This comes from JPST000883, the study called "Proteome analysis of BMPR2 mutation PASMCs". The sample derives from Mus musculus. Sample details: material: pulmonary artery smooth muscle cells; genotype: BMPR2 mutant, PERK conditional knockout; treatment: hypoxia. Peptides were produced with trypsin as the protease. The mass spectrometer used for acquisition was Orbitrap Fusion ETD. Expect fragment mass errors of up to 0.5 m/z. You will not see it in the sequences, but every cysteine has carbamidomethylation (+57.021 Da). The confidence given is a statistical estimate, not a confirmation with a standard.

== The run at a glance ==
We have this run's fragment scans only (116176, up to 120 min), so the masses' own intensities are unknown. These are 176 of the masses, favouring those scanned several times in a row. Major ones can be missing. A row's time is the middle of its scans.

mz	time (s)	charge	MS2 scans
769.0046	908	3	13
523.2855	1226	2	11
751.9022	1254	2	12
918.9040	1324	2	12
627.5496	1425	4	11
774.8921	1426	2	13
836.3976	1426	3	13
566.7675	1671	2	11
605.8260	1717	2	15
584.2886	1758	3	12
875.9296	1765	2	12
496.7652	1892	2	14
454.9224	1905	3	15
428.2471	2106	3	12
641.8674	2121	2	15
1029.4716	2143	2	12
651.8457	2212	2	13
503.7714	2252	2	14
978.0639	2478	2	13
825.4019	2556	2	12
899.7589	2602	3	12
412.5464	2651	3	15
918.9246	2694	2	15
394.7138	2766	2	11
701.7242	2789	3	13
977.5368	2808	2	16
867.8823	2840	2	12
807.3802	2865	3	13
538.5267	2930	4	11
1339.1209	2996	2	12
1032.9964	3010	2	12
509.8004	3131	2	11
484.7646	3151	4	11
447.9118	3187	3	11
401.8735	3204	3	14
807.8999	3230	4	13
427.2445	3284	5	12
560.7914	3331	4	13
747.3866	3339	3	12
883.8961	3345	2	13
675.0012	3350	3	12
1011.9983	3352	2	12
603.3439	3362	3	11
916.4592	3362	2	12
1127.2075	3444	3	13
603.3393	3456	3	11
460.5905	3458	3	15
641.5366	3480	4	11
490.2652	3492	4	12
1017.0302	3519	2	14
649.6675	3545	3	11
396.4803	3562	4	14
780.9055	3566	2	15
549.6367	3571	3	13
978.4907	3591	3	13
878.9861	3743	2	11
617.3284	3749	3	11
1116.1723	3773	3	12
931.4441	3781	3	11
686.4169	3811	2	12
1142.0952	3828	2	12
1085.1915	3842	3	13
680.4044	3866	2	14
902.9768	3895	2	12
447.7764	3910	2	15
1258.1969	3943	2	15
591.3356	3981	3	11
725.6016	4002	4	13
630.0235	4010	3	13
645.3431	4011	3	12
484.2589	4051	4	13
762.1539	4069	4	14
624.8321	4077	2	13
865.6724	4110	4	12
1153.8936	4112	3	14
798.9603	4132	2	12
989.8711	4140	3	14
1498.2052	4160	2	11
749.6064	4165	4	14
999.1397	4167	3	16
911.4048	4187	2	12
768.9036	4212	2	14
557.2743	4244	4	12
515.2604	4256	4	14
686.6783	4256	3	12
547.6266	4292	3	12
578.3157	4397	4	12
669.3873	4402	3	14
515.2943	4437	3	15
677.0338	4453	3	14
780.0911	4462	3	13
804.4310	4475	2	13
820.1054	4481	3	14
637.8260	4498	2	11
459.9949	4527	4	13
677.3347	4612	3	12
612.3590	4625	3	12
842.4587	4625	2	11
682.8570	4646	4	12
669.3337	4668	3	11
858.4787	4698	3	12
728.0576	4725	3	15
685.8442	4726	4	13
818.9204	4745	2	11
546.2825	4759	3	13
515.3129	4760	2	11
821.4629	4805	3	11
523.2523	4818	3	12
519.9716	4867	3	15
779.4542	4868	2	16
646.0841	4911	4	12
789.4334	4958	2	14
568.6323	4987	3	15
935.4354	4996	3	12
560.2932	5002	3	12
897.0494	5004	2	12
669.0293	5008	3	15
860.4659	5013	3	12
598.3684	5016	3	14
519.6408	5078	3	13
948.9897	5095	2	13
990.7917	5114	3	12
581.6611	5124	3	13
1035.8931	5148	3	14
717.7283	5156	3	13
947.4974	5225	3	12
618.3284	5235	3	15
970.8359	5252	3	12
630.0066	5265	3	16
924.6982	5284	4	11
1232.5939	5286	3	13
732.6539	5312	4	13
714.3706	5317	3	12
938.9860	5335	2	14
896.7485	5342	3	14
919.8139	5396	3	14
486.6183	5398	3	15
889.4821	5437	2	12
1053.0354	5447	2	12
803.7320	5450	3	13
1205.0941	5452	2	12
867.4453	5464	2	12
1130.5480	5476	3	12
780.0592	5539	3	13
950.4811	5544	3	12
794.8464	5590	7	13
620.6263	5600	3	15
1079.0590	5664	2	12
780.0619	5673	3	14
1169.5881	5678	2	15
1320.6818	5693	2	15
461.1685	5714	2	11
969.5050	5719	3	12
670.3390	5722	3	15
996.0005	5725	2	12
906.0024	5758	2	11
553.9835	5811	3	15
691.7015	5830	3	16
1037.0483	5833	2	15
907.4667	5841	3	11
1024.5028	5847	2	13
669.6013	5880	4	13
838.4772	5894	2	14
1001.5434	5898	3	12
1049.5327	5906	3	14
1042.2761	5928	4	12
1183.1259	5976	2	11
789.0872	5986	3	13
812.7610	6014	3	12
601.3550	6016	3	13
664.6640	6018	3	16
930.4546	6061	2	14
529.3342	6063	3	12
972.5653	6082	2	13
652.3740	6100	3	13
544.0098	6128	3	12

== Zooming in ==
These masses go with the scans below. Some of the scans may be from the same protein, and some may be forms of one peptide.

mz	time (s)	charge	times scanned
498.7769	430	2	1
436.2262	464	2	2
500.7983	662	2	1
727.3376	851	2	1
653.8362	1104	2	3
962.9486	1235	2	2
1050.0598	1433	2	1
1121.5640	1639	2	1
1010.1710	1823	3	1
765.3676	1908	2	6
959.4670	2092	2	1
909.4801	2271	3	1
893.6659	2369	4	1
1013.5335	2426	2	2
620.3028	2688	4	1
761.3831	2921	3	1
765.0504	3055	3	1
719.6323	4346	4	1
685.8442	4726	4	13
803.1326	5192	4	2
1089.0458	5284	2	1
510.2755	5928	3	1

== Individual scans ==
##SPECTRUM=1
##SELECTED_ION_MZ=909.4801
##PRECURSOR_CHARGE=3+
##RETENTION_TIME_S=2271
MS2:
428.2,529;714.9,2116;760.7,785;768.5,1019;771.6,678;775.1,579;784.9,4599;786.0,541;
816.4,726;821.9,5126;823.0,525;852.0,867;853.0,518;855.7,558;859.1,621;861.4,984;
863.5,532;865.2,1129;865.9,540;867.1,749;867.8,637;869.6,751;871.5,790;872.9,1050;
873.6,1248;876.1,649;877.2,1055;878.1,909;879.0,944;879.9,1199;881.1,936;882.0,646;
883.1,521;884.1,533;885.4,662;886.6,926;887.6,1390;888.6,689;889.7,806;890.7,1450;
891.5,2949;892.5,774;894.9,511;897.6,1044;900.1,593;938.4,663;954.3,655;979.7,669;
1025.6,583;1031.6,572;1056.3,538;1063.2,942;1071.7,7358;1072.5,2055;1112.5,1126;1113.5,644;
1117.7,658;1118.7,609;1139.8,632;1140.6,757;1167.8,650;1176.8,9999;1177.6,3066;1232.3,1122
Rank 1: VFQPLPHENKPLTLSSYQTNKER
Certainty: 90%
Protein: Cystatin-B (Cstb, Q62426)
Peak assignments: 938.4 is y7, 1025.6 is y8, 1112.5 is y9, 1071.7 is y18^2, 714.9 is y18^3, 1176.8 is y20^2, 784.9 is y20^3, 1113.5 is y9 isotope

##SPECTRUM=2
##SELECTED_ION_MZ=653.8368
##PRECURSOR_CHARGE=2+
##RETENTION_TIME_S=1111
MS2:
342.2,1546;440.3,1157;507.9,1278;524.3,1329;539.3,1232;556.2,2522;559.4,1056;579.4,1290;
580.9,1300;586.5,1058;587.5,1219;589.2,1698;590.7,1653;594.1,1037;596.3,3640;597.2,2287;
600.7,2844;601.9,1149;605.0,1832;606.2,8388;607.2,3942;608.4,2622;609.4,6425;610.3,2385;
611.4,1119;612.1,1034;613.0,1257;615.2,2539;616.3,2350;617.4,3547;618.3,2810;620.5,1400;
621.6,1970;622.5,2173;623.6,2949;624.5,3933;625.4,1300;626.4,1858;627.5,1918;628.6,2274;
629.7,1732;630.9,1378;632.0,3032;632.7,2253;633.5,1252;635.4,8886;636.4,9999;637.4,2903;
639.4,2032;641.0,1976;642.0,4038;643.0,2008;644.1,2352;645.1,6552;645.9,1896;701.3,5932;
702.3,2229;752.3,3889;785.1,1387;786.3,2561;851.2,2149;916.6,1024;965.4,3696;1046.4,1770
Rank 1: KGRPFDYNGPR
Certainty: 90%
Protein: Protein disulfide-isomerase A4 (Pdia4, P08003)
Peak assignments: 606.2 is y5, 965.4 is y8, 342.2 is b3, 701.3 is b6, 645.1 is p-H2O^2, 607.2 is y5 isotope, 702.3 is b6 isotope

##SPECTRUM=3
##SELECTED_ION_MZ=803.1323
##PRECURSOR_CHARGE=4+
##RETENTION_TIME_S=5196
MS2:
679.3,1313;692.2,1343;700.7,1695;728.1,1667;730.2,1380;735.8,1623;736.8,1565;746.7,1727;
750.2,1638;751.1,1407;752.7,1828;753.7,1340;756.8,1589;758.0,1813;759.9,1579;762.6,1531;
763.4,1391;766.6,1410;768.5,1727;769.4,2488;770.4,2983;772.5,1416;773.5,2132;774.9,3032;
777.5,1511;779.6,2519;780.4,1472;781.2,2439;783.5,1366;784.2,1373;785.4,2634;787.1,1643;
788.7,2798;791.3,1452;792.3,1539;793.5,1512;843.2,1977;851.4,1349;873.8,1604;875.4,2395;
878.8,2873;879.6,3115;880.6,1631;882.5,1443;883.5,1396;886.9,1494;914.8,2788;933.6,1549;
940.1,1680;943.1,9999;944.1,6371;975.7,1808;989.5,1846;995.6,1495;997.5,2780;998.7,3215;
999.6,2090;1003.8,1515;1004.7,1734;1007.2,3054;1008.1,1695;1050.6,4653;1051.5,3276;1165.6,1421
Rank 1: VQLDLAEIDLSQGAAQWYDLMDDRDKGGS
Certainty: 90%
Protein: Extended synaptotagmin-1 (Esyt1, Q3U7R1)
Peak assignments: 943.1 is y17^2, 1007.2 is y18^2, 1050.6 is y19^2, 769.4 is b7, 882.5 is b8, 997.5 is b9

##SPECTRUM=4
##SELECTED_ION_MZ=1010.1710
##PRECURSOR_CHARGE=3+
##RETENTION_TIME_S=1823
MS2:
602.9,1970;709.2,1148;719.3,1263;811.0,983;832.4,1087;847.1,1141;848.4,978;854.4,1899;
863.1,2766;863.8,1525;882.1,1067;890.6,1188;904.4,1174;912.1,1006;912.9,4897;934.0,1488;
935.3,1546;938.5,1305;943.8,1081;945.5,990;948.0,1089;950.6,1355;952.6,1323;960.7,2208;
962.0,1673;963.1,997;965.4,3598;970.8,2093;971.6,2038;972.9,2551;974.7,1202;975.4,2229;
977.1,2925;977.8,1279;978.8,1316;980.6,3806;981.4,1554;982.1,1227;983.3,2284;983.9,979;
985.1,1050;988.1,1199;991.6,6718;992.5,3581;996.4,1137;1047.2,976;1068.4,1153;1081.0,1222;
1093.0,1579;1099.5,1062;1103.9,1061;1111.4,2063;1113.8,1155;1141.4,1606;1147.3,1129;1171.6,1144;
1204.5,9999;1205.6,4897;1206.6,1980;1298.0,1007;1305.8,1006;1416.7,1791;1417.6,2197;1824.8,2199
Rank 1: SHNVNSHAATTQYANGAVPAGQAANIVAHR with an M+1 precursor
Certainty: 50%
Protein: Bone morphogenetic protein receptor type-2 (Bmpr2, O35607), if the peptide is right
Peak assignments: 709.2 is y6, 1204.5 is y12, 890.6 is y18^2, 935.3 is y28^3, 863.1 is b17^2, 1205.6 is y12 isotope

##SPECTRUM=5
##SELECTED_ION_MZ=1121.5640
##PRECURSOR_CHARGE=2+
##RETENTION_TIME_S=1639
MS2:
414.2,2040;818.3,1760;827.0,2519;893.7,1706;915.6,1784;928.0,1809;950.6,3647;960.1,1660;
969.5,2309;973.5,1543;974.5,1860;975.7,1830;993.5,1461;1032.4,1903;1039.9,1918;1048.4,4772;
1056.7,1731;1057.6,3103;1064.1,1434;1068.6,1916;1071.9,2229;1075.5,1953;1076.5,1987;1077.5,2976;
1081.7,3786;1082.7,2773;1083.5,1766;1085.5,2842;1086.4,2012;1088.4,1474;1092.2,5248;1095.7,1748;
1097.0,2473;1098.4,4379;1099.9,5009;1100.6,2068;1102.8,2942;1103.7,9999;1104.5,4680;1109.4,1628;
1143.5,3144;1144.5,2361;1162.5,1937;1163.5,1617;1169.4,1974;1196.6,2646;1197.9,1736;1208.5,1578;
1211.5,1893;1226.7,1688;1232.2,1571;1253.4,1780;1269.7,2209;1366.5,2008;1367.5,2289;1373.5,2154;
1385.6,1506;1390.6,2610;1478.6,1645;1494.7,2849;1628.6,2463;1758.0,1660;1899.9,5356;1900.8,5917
Rank 1: MKVEMEQGLSKETHEAAPVK
Certainty: 99%
Protein: Hexokinase-2 (Hk2, O08528)
Peak assignments: 414.2 is y4, 1196.6 is y11, 1494.7 is y14, 1390.6 is b12, 1628.6 is b14, 1899.9 is b17, 950.6 is b17^2, 1048.4 is b19^2, 1373.5 is b12-NH3, 1900.8 is b17 isotope

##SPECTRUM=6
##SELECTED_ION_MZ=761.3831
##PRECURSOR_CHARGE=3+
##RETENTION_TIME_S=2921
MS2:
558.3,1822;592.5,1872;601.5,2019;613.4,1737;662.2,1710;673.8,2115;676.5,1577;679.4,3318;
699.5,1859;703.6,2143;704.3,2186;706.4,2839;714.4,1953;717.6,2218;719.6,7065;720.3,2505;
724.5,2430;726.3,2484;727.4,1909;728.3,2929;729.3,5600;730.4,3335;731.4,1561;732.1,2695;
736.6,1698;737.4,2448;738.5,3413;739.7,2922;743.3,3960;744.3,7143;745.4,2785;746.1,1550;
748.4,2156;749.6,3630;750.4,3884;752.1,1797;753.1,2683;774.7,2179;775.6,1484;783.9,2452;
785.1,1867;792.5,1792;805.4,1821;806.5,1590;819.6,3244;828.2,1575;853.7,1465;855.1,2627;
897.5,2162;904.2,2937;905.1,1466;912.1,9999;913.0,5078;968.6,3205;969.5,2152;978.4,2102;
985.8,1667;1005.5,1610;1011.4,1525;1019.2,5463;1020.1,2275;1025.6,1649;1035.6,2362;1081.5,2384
Rank 1: MNTINAAEPHVVTVTMNGVAGR
Certainty: 99%
Protein: Bone morphogenetic protein receptor type-2 (Bmpr2, O35607)
Peak assignments: 704.3 is y7, 805.4 is y8, 1005.5 is y10, 719.6 is y14^2, 783.9 is y15^2, 819.6 is y16^2, 855.1 is y17^2, 912.1 is y18^2, 968.6 is y19^2, 1019.2 is y20^2

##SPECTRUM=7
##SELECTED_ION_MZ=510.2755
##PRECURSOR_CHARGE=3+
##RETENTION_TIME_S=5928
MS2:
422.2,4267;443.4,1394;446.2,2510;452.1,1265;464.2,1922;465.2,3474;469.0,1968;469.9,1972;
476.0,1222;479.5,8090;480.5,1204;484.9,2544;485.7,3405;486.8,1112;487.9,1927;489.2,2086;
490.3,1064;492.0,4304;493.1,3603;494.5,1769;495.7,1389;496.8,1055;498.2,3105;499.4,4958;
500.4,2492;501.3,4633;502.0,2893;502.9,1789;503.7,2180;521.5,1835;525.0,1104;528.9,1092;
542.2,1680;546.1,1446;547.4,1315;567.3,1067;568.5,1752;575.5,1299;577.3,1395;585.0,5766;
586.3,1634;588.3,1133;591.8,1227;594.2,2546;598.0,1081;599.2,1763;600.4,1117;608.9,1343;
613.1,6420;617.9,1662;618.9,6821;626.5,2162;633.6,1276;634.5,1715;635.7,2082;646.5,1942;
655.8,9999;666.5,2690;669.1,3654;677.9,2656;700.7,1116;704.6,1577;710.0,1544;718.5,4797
Rank 1: SSEELPVDIILASVG
Certainty: 60%
Protein: Coatomer subunit gamma-1 (Copg1, Q9QZE5), if the peptide is right
Peak assignments: 446.2 is y5, 485.7 is b9^2, 634.5 is b12^2

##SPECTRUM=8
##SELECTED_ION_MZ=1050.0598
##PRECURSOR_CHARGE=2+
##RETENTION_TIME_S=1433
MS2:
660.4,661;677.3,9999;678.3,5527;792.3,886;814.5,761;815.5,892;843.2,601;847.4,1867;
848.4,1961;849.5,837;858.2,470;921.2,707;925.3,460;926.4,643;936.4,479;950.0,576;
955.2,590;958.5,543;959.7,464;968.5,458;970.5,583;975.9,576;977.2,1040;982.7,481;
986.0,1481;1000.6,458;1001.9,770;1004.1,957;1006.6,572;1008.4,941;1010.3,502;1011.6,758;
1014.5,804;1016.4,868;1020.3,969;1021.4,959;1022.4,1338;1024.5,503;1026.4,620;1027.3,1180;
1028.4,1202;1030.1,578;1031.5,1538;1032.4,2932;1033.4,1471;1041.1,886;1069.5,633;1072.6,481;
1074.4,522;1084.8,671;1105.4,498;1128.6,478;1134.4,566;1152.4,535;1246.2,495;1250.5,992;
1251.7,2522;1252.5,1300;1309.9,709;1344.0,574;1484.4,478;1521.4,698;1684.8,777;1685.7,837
Rank 1: KGTKPPSPYATITVGETSHK
Certainty: 90%
Protein: Extended synaptotagmin-1 (Esyt1, Q3U7R1)
Peak assignments: 1072.6 is y10, 1684.8 is y16, 986.0 is y19^2, 1128.6 is b11, 977.2 is b19^2 or y19-H2O^2, 1041.1 is p-H2O^2, 1685.7 is y16 isotope

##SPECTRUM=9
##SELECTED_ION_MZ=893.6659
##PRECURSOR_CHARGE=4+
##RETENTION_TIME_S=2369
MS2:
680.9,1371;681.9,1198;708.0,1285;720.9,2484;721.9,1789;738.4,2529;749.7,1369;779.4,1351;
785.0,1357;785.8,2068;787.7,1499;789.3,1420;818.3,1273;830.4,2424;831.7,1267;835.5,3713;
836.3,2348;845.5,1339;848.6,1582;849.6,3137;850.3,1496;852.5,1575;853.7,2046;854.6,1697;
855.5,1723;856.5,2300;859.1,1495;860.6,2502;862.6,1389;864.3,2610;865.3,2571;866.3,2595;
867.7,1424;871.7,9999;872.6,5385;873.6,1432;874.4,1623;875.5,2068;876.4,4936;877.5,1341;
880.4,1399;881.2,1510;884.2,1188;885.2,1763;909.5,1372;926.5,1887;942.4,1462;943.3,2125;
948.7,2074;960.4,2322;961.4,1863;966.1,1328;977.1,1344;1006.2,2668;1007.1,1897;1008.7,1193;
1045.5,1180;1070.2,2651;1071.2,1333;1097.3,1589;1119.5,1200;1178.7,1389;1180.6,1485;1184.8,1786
Rank 1: TNSNNNNSNPCSEQDILTQGVTSTAADPGPSKPR
Certainty: 90%
Protein: Bone morphogenetic protein receptor type-2 (Bmpr2, O35607)
Peak assignments: 738.4 is y7, 835.5 is y17^2, 948.7 is y19^2, 1006.2 is y20^2, 1070.2 is y21^2, 871.7 is y25^3, 960.4 is b9

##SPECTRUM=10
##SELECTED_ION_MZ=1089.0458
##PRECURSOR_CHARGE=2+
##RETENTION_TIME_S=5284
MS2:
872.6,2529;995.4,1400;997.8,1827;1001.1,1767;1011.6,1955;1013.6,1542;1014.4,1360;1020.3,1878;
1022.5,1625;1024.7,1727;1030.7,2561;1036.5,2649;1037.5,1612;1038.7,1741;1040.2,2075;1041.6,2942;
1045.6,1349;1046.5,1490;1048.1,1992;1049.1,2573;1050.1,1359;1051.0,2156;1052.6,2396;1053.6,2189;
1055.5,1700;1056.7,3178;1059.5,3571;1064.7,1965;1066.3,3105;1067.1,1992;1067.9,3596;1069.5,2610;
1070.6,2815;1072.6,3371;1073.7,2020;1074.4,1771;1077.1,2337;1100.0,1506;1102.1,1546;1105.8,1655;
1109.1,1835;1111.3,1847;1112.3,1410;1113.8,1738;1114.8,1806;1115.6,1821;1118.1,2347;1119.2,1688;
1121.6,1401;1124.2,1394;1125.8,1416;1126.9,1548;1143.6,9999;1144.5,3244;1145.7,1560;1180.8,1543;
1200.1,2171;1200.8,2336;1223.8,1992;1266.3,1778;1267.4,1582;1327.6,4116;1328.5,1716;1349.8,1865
Rank 1: unknown

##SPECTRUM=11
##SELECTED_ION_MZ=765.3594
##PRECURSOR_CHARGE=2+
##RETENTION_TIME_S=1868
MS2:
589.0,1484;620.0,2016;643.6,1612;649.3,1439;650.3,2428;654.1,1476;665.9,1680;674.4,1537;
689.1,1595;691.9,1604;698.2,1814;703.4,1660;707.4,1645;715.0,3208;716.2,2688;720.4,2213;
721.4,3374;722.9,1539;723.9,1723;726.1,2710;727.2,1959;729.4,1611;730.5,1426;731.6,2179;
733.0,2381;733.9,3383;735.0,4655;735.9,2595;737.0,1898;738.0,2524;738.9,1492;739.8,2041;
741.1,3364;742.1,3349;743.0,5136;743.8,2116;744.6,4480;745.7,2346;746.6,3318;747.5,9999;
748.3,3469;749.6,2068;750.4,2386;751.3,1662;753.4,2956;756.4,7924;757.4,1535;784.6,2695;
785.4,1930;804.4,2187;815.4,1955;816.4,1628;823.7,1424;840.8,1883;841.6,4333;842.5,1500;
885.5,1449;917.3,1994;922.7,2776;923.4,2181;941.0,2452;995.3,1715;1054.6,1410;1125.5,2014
Rank 1: no confident match

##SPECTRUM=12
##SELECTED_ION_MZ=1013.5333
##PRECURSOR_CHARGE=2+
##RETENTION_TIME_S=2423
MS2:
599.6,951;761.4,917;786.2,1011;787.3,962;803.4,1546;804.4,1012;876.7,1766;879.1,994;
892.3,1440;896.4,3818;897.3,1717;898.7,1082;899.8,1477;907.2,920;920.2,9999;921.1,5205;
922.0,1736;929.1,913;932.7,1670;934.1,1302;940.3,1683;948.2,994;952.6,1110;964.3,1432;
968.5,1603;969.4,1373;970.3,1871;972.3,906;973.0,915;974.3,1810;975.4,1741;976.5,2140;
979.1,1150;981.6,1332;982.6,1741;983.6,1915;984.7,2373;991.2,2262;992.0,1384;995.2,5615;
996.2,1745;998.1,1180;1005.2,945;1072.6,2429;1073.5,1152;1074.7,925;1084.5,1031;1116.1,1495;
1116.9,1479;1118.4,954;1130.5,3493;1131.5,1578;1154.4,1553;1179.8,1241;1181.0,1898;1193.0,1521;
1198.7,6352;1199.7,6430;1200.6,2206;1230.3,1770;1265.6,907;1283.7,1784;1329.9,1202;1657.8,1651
Rank 1: LVRPGEEDNAAISEVGTIR
Certainty: 60%
Protein: Bone morphogenetic protein receptor type-2 (Bmpr2, O35607), if the peptide is right
Peak assignments: 761.4 is y7, 1130.5 is y11, 1657.8 is y16, 896.4 is b8, 1265.6 is b12, 897.3 is b8 isotope, 1131.5 is y11 isotope

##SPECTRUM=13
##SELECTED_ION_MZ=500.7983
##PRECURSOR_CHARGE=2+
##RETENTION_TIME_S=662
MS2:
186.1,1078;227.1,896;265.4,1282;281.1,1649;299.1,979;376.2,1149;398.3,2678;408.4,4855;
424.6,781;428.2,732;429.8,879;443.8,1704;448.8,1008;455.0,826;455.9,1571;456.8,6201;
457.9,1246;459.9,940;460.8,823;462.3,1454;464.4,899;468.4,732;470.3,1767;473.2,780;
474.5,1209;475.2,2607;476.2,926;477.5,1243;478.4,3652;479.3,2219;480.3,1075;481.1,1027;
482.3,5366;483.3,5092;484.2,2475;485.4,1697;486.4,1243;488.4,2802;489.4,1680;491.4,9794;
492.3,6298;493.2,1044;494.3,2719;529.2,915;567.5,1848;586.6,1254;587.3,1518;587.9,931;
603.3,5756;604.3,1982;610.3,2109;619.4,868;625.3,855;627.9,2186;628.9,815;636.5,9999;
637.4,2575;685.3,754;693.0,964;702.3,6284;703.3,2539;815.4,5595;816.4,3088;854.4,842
Rank 1: GKLVQVNSR
Certainty: 99%
Protein: Protein Wnt-5a (Wnt5a, P22725)
Peak assignments: 376.2 is y3, 475.2 is y4, 603.3 is y5, 702.3 is y6, 815.4 is y7, 408.4 is y7^2, 186.1 is b2, 299.1 is b3, 398.3 is b4, 625.3 is b6, 685.3 is y6-NH3, 281.1 is b3-H2O, 476.2 is y4 isotope, 604.3 is y5 isotope, 703.3 is y6 isotope, 816.4 is y7 isotope

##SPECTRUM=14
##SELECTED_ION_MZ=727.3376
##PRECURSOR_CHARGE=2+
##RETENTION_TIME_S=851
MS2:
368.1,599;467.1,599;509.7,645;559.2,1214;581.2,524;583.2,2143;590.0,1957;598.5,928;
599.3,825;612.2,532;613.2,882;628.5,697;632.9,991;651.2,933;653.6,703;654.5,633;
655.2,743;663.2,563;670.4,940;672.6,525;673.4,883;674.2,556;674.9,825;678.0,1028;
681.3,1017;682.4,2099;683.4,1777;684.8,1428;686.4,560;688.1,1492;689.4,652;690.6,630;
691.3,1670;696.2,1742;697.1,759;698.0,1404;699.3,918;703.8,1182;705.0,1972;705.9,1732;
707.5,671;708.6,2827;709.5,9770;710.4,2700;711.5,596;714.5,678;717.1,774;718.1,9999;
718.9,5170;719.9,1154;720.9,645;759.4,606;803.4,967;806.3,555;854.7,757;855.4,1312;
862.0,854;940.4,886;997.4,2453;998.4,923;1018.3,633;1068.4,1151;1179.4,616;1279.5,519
Rank 1: EQQAGHDEGVLDR
Certainty: 99%
Protein: Bone morphogenetic protein receptor type-2 (Bmpr2, O35607)
Peak assignments: 559.2 is y5, 688.1 is y6, 803.4 is y7, 940.4 is y8, 997.4 is y9, 1068.4 is y10, 651.2 is b6, 1279.5 is b12, 1179.4 is y11-NH3, 368.1 is b3-H2O, 718.1 is p-H2O^2, 998.4 is y9 isotope

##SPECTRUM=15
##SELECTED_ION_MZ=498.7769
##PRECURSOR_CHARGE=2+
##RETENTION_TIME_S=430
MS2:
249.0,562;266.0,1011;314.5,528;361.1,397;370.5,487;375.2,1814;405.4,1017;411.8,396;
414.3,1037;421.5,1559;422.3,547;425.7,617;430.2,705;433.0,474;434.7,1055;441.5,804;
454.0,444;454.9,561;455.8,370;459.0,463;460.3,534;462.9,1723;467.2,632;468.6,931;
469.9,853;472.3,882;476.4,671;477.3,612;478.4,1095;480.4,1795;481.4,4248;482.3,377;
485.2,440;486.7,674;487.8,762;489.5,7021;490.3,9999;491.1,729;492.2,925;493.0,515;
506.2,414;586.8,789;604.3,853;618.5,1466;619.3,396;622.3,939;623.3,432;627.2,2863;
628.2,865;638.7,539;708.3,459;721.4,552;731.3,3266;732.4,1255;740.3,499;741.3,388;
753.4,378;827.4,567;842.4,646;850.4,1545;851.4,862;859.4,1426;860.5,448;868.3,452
Rank 1: HQLKDVEK
Certainty: 99%
Protein: Plasma protease C1 inhibitor (Serping1, P97290)
Peak assignments: 375.2 is y3, 731.3 is y6, 859.4 is y7, 430.2 is y7^2, 266.0 is b2, 622.3 is b5, 721.4 is b6, 850.4 is b7, 842.4 is y7-NH3, 249.0 is b2-NH3, 361.1 is b3-H2O, 604.3 is b5-H2O, 489.5 is p-H2O^2, 623.3 is b5 isotope, 732.4 is y6 isotope, 851.4 is b7 isotope, 860.5 is y7 isotope

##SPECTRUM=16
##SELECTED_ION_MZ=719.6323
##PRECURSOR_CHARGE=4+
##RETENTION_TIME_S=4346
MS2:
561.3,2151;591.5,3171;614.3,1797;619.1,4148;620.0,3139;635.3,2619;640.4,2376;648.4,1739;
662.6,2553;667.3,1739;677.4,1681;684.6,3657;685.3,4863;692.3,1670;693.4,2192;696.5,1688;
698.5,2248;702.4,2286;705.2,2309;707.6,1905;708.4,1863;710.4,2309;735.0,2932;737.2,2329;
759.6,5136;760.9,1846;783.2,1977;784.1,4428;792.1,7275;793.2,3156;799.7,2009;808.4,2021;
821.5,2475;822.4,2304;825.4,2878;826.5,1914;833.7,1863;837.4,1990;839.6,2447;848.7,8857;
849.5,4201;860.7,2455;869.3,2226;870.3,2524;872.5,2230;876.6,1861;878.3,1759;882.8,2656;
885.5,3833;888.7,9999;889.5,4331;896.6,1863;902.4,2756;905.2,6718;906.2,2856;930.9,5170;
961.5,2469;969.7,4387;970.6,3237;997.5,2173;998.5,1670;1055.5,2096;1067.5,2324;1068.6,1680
Rank 1: VLGPDSAANLELINTWVAENTNHKIR
Certainty: 99%
Protein: Plasma protease C1 inhibitor (Serping1, P97290)
Peak assignments: 667.3 is y5, 792.1 is y13^2, 848.7 is y14^2, 905.2 is y15^2, 969.7 is y16^2, 640.4 is b7, 825.4 is b9, 1067.5 is b11, 693.4 is b8-H2O, 684.6 is y17^3 or y11^2, 888.7 is y24^3 or b17-H2O^2, 826.5 is b9 isotope, 1068.6 is b11 isotope

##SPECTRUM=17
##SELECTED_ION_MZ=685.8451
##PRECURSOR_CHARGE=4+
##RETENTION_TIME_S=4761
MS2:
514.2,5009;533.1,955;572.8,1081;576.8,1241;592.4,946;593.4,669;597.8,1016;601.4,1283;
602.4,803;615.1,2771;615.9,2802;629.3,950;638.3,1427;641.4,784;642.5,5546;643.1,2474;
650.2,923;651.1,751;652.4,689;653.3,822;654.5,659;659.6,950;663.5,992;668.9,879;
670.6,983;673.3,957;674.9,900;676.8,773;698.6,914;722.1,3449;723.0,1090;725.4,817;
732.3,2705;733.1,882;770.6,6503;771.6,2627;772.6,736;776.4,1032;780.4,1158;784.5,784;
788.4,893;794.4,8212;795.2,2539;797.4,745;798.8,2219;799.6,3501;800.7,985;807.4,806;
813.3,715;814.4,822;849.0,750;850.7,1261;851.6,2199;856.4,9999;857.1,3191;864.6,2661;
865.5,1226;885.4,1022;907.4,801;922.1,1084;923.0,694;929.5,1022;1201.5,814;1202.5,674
Rank 1: DCGGRILAPGFIDVQINGGFGVDFSK with an M+1 precursor
Certainty: 80%
Protein: N-acetylglucosamine-6-phosphate deacetylase (Amdhd2, Q8JZV7), if the peptide is right
Peak assignments: 652.4 is y6, 799.6 is y7, 856.4 is y8, 514.2 is y10^2, 572.8 is b11^2, 629.3 is b12^2, 641.4 is b6-H2O

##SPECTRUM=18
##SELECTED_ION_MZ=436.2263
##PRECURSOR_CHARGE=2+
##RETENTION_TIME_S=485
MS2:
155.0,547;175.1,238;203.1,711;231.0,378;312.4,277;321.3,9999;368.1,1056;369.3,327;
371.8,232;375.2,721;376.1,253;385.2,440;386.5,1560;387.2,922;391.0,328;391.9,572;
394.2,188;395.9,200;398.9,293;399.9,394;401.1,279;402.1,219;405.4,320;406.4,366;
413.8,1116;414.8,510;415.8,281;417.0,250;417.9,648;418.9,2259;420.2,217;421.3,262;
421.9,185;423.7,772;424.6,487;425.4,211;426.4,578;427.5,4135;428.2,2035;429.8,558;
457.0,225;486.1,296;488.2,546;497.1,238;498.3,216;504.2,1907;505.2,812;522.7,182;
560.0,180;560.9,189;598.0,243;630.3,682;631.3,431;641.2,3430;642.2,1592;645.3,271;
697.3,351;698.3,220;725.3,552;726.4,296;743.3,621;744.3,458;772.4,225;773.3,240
Rank 1: VMHETVR
Certainty: 99%
Protein: Hexokinase-2 (Hk2, O08528)
Peak assignments: 175.1 is y1, 375.2 is y3, 504.2 is y4, 641.2 is y5, 321.3 is y5^2, 772.4 is y6, 386.5 is y6^2, 231.0 is b2, 368.1 is b3, 497.1 is b4, 697.3 is b6, 203.1 is a2, 427.5 is p-H2O^2, 369.3 is b3 isotope, 376.1 is y3 isotope, 505.2 is y4 isotope, 642.2 is y5 isotope

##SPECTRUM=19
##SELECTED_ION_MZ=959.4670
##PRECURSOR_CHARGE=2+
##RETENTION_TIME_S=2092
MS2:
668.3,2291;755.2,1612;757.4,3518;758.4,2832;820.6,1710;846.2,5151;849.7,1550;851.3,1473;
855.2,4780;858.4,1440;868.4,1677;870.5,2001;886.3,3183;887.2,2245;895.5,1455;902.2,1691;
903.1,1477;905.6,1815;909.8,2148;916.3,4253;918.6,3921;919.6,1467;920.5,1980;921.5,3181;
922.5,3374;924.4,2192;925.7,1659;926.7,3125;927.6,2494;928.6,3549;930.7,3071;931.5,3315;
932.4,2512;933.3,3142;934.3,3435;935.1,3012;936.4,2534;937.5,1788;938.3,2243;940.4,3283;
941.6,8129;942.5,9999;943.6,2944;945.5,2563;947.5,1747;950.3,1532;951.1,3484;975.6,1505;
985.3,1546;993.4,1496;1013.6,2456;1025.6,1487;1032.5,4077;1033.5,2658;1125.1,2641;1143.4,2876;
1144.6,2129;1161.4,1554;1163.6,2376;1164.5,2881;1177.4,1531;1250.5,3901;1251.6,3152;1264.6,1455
Rank 1: NISSEHSMSSTPLTIGEK
Certainty: 99%
Protein: Bone morphogenetic protein receptor type-2 (Bmpr2, O35607)
Peak assignments: 757.4 is y7, 945.5 is y9, 1032.5 is y10, 1163.6 is y11, 1250.5 is y12, 846.2 is y16^2, 668.3 is b6, 755.2 is b7, 886.3 is b8, 1161.4 is b11, 868.4 is b8-H2O, 1143.4 is b11-H2O, 858.4 is y8 or a8, 887.2 is b8 isotope, 1033.5 is y10 isotope, 1144.6 is b11-H2O isotope, 1251.6 is y12 isotope

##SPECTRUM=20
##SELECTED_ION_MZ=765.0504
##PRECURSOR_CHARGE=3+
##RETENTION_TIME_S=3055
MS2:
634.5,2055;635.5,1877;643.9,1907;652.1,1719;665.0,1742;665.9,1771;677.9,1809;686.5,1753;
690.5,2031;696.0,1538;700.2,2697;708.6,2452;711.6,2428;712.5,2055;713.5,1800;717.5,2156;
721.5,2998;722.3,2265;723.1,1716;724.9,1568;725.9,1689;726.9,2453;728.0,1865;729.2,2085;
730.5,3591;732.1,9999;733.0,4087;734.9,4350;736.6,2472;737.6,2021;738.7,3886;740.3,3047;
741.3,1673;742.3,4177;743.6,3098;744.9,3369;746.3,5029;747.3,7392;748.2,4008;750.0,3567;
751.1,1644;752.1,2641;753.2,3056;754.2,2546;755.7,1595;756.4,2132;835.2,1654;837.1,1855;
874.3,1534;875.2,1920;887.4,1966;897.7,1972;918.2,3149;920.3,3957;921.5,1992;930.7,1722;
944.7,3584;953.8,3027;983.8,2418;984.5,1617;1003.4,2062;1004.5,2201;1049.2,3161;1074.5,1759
Rank 1: VPMMSSVKYPVAQFDDHTLK
Certainty: 99%
Protein: Plasma protease C1 inhibitor (Serping1, P97290)
Peak assignments: 1003.4 is y8, 1074.5 is y9, 717.5 is y12^2, 918.2 is y16^2, 983.8 is y17^2, 1049.2 is y18^2

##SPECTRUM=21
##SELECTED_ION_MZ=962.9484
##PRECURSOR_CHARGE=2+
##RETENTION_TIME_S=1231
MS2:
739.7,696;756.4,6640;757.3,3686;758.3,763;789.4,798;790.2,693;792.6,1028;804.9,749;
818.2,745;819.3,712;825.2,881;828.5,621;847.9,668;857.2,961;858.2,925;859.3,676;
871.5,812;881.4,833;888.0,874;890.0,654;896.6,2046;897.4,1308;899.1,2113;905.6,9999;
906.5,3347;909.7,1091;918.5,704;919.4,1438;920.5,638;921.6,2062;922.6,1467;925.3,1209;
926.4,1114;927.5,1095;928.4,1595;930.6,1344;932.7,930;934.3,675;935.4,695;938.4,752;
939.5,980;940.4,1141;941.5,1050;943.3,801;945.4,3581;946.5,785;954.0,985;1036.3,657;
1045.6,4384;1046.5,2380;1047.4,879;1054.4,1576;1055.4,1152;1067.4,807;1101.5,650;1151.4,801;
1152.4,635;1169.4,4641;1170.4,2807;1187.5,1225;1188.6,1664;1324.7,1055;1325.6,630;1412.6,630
Rank 1: DPEATSHSTQDPLEAQAK
Certainty: 99%
Protein: Plasma protease C1 inhibitor (Serping1, P97290)
Peak assignments: 756.4 is y7, 871.5 is y8, 1187.5 is y11, 1324.7 is y12, 792.6 is y15^2, 905.6 is y17^2, 825.2 is b8, 1054.4 is b10, 1169.4 is b11, 847.9 is y16-H2O^2, 1036.3 is b10-H2O, 1151.4 is b11-H2O, 954.0 is p-H2O^2, 757.3 is y7 isotope, 1055.4 is b10 isotope, 1170.4 is b11 isotope, 1325.6 is y12 isotope

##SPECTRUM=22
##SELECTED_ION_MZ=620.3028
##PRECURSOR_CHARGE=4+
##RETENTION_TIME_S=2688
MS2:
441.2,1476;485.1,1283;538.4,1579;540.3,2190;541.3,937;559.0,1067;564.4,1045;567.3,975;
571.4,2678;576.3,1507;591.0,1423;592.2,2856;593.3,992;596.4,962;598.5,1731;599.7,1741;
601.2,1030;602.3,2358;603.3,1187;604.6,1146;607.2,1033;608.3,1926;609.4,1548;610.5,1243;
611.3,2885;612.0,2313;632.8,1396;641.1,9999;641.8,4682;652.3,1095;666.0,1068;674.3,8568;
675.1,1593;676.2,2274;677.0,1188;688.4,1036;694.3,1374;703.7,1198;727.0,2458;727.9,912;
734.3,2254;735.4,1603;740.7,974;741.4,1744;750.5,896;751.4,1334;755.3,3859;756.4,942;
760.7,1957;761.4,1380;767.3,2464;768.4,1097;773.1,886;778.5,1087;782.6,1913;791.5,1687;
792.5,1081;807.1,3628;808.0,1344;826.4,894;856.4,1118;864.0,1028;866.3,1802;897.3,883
Rank 1: VVGNPFDSRTEQGPQVDETQFK
Certainty: 90%
Protein: Aldehyde dehydrogenase, mitochondrial (Aldh2, P47738)
Peak assignments: 652.3 is y5, 767.3 is y6, 807.1 is b15^2, 856.4 is b16^2, 694.3 is b13^2 or y12-H2O^2, 768.4 is y6 isotope

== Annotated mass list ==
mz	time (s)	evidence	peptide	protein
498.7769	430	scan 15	HQLKDVEK	Serping1
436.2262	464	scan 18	VMHETVR	Hk2
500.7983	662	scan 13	GKLVQVNSR	Wnt5a
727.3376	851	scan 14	EQQAGHDEGVLDR	Bmpr2
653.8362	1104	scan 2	KGRPFDYNGPR	Pdia4
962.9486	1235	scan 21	DPEATSHSTQDPLEAQAK	Serping1
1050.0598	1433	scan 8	KGTKPPSPYATITVGETSHK	Esyt1
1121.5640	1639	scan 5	MKVEMEQGLSKETHEAAPVK	Hk2
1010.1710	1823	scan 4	SHNVNSHAATTQYANGAVPAGQAANIVAHR with an M+1 precursor (uncertain)	Bmpr2, if the peptide is right
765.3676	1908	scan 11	unassigned	-
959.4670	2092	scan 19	NISSEHSMSSTPLTIGEK	Bmpr2
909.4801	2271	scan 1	VFQPLPHENKPLTLSSYQTNKER	Cstb
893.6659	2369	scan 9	TNSNNNNSNPCSEQDILTQGVTSTAADPGPSKPR	Bmpr2
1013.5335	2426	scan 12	LVRPGEEDNAAISEVGTIR (uncertain)	Bmpr2, if the peptide is right
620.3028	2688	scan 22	VVGNPFDSRTEQGPQVDETQFK	Aldh2
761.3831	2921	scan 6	MNTINAAEPHVVTVTMNGVAGR	Bmpr2
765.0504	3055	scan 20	VPMMSSVKYPVAQFDDHTLK	Serping1
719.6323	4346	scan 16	VLGPDSAANLELINTWVAENTNHKIR	Serping1
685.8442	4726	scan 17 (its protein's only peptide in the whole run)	DCGGRILAPGFIDVQINGGFGVDFSK with an M+1 precursor (uncertain)	Amdhd2, if the peptide is right (rests on one peptide)
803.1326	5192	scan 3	VQLDLAEIDLSQGAAQWYDLMDDRDKGGS	Esyt1
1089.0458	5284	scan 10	unassigned	-
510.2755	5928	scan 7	SSEELPVDIILASVG (uncertain)	Copg1, if the peptide is right

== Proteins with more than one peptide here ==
- Scans 3 and 8: 2 peptides of Extended synaptotagmin-1 (Esyt1, Q3U7R1). These scans cover residues 801-820 and 1064-1092 of its 1092 residues.
- Scans 5 and 18: 2 peptides of Hexokinase-2 (Hk2, O08528). These scans cover residues 491-510 and 874-880 of its 917 residues.
- Scans 6, 9, 14 and 19: 4 peptides of Bone morphogenetic protein receptor type-2 (Bmpr2, O35607). These scans cover residues 565-582, 791-812, 874-886 and 900-933 of its 1038 residues. Scans 4 and 12 may belong here too.
- Scans 15, 16, 20 and 21: 4 peptides of Plasma protease C1 inhibitor (Serping1, P97290). These scans cover residues 23-40, 255-280, 326-345 and 369-376 of its 504 residues.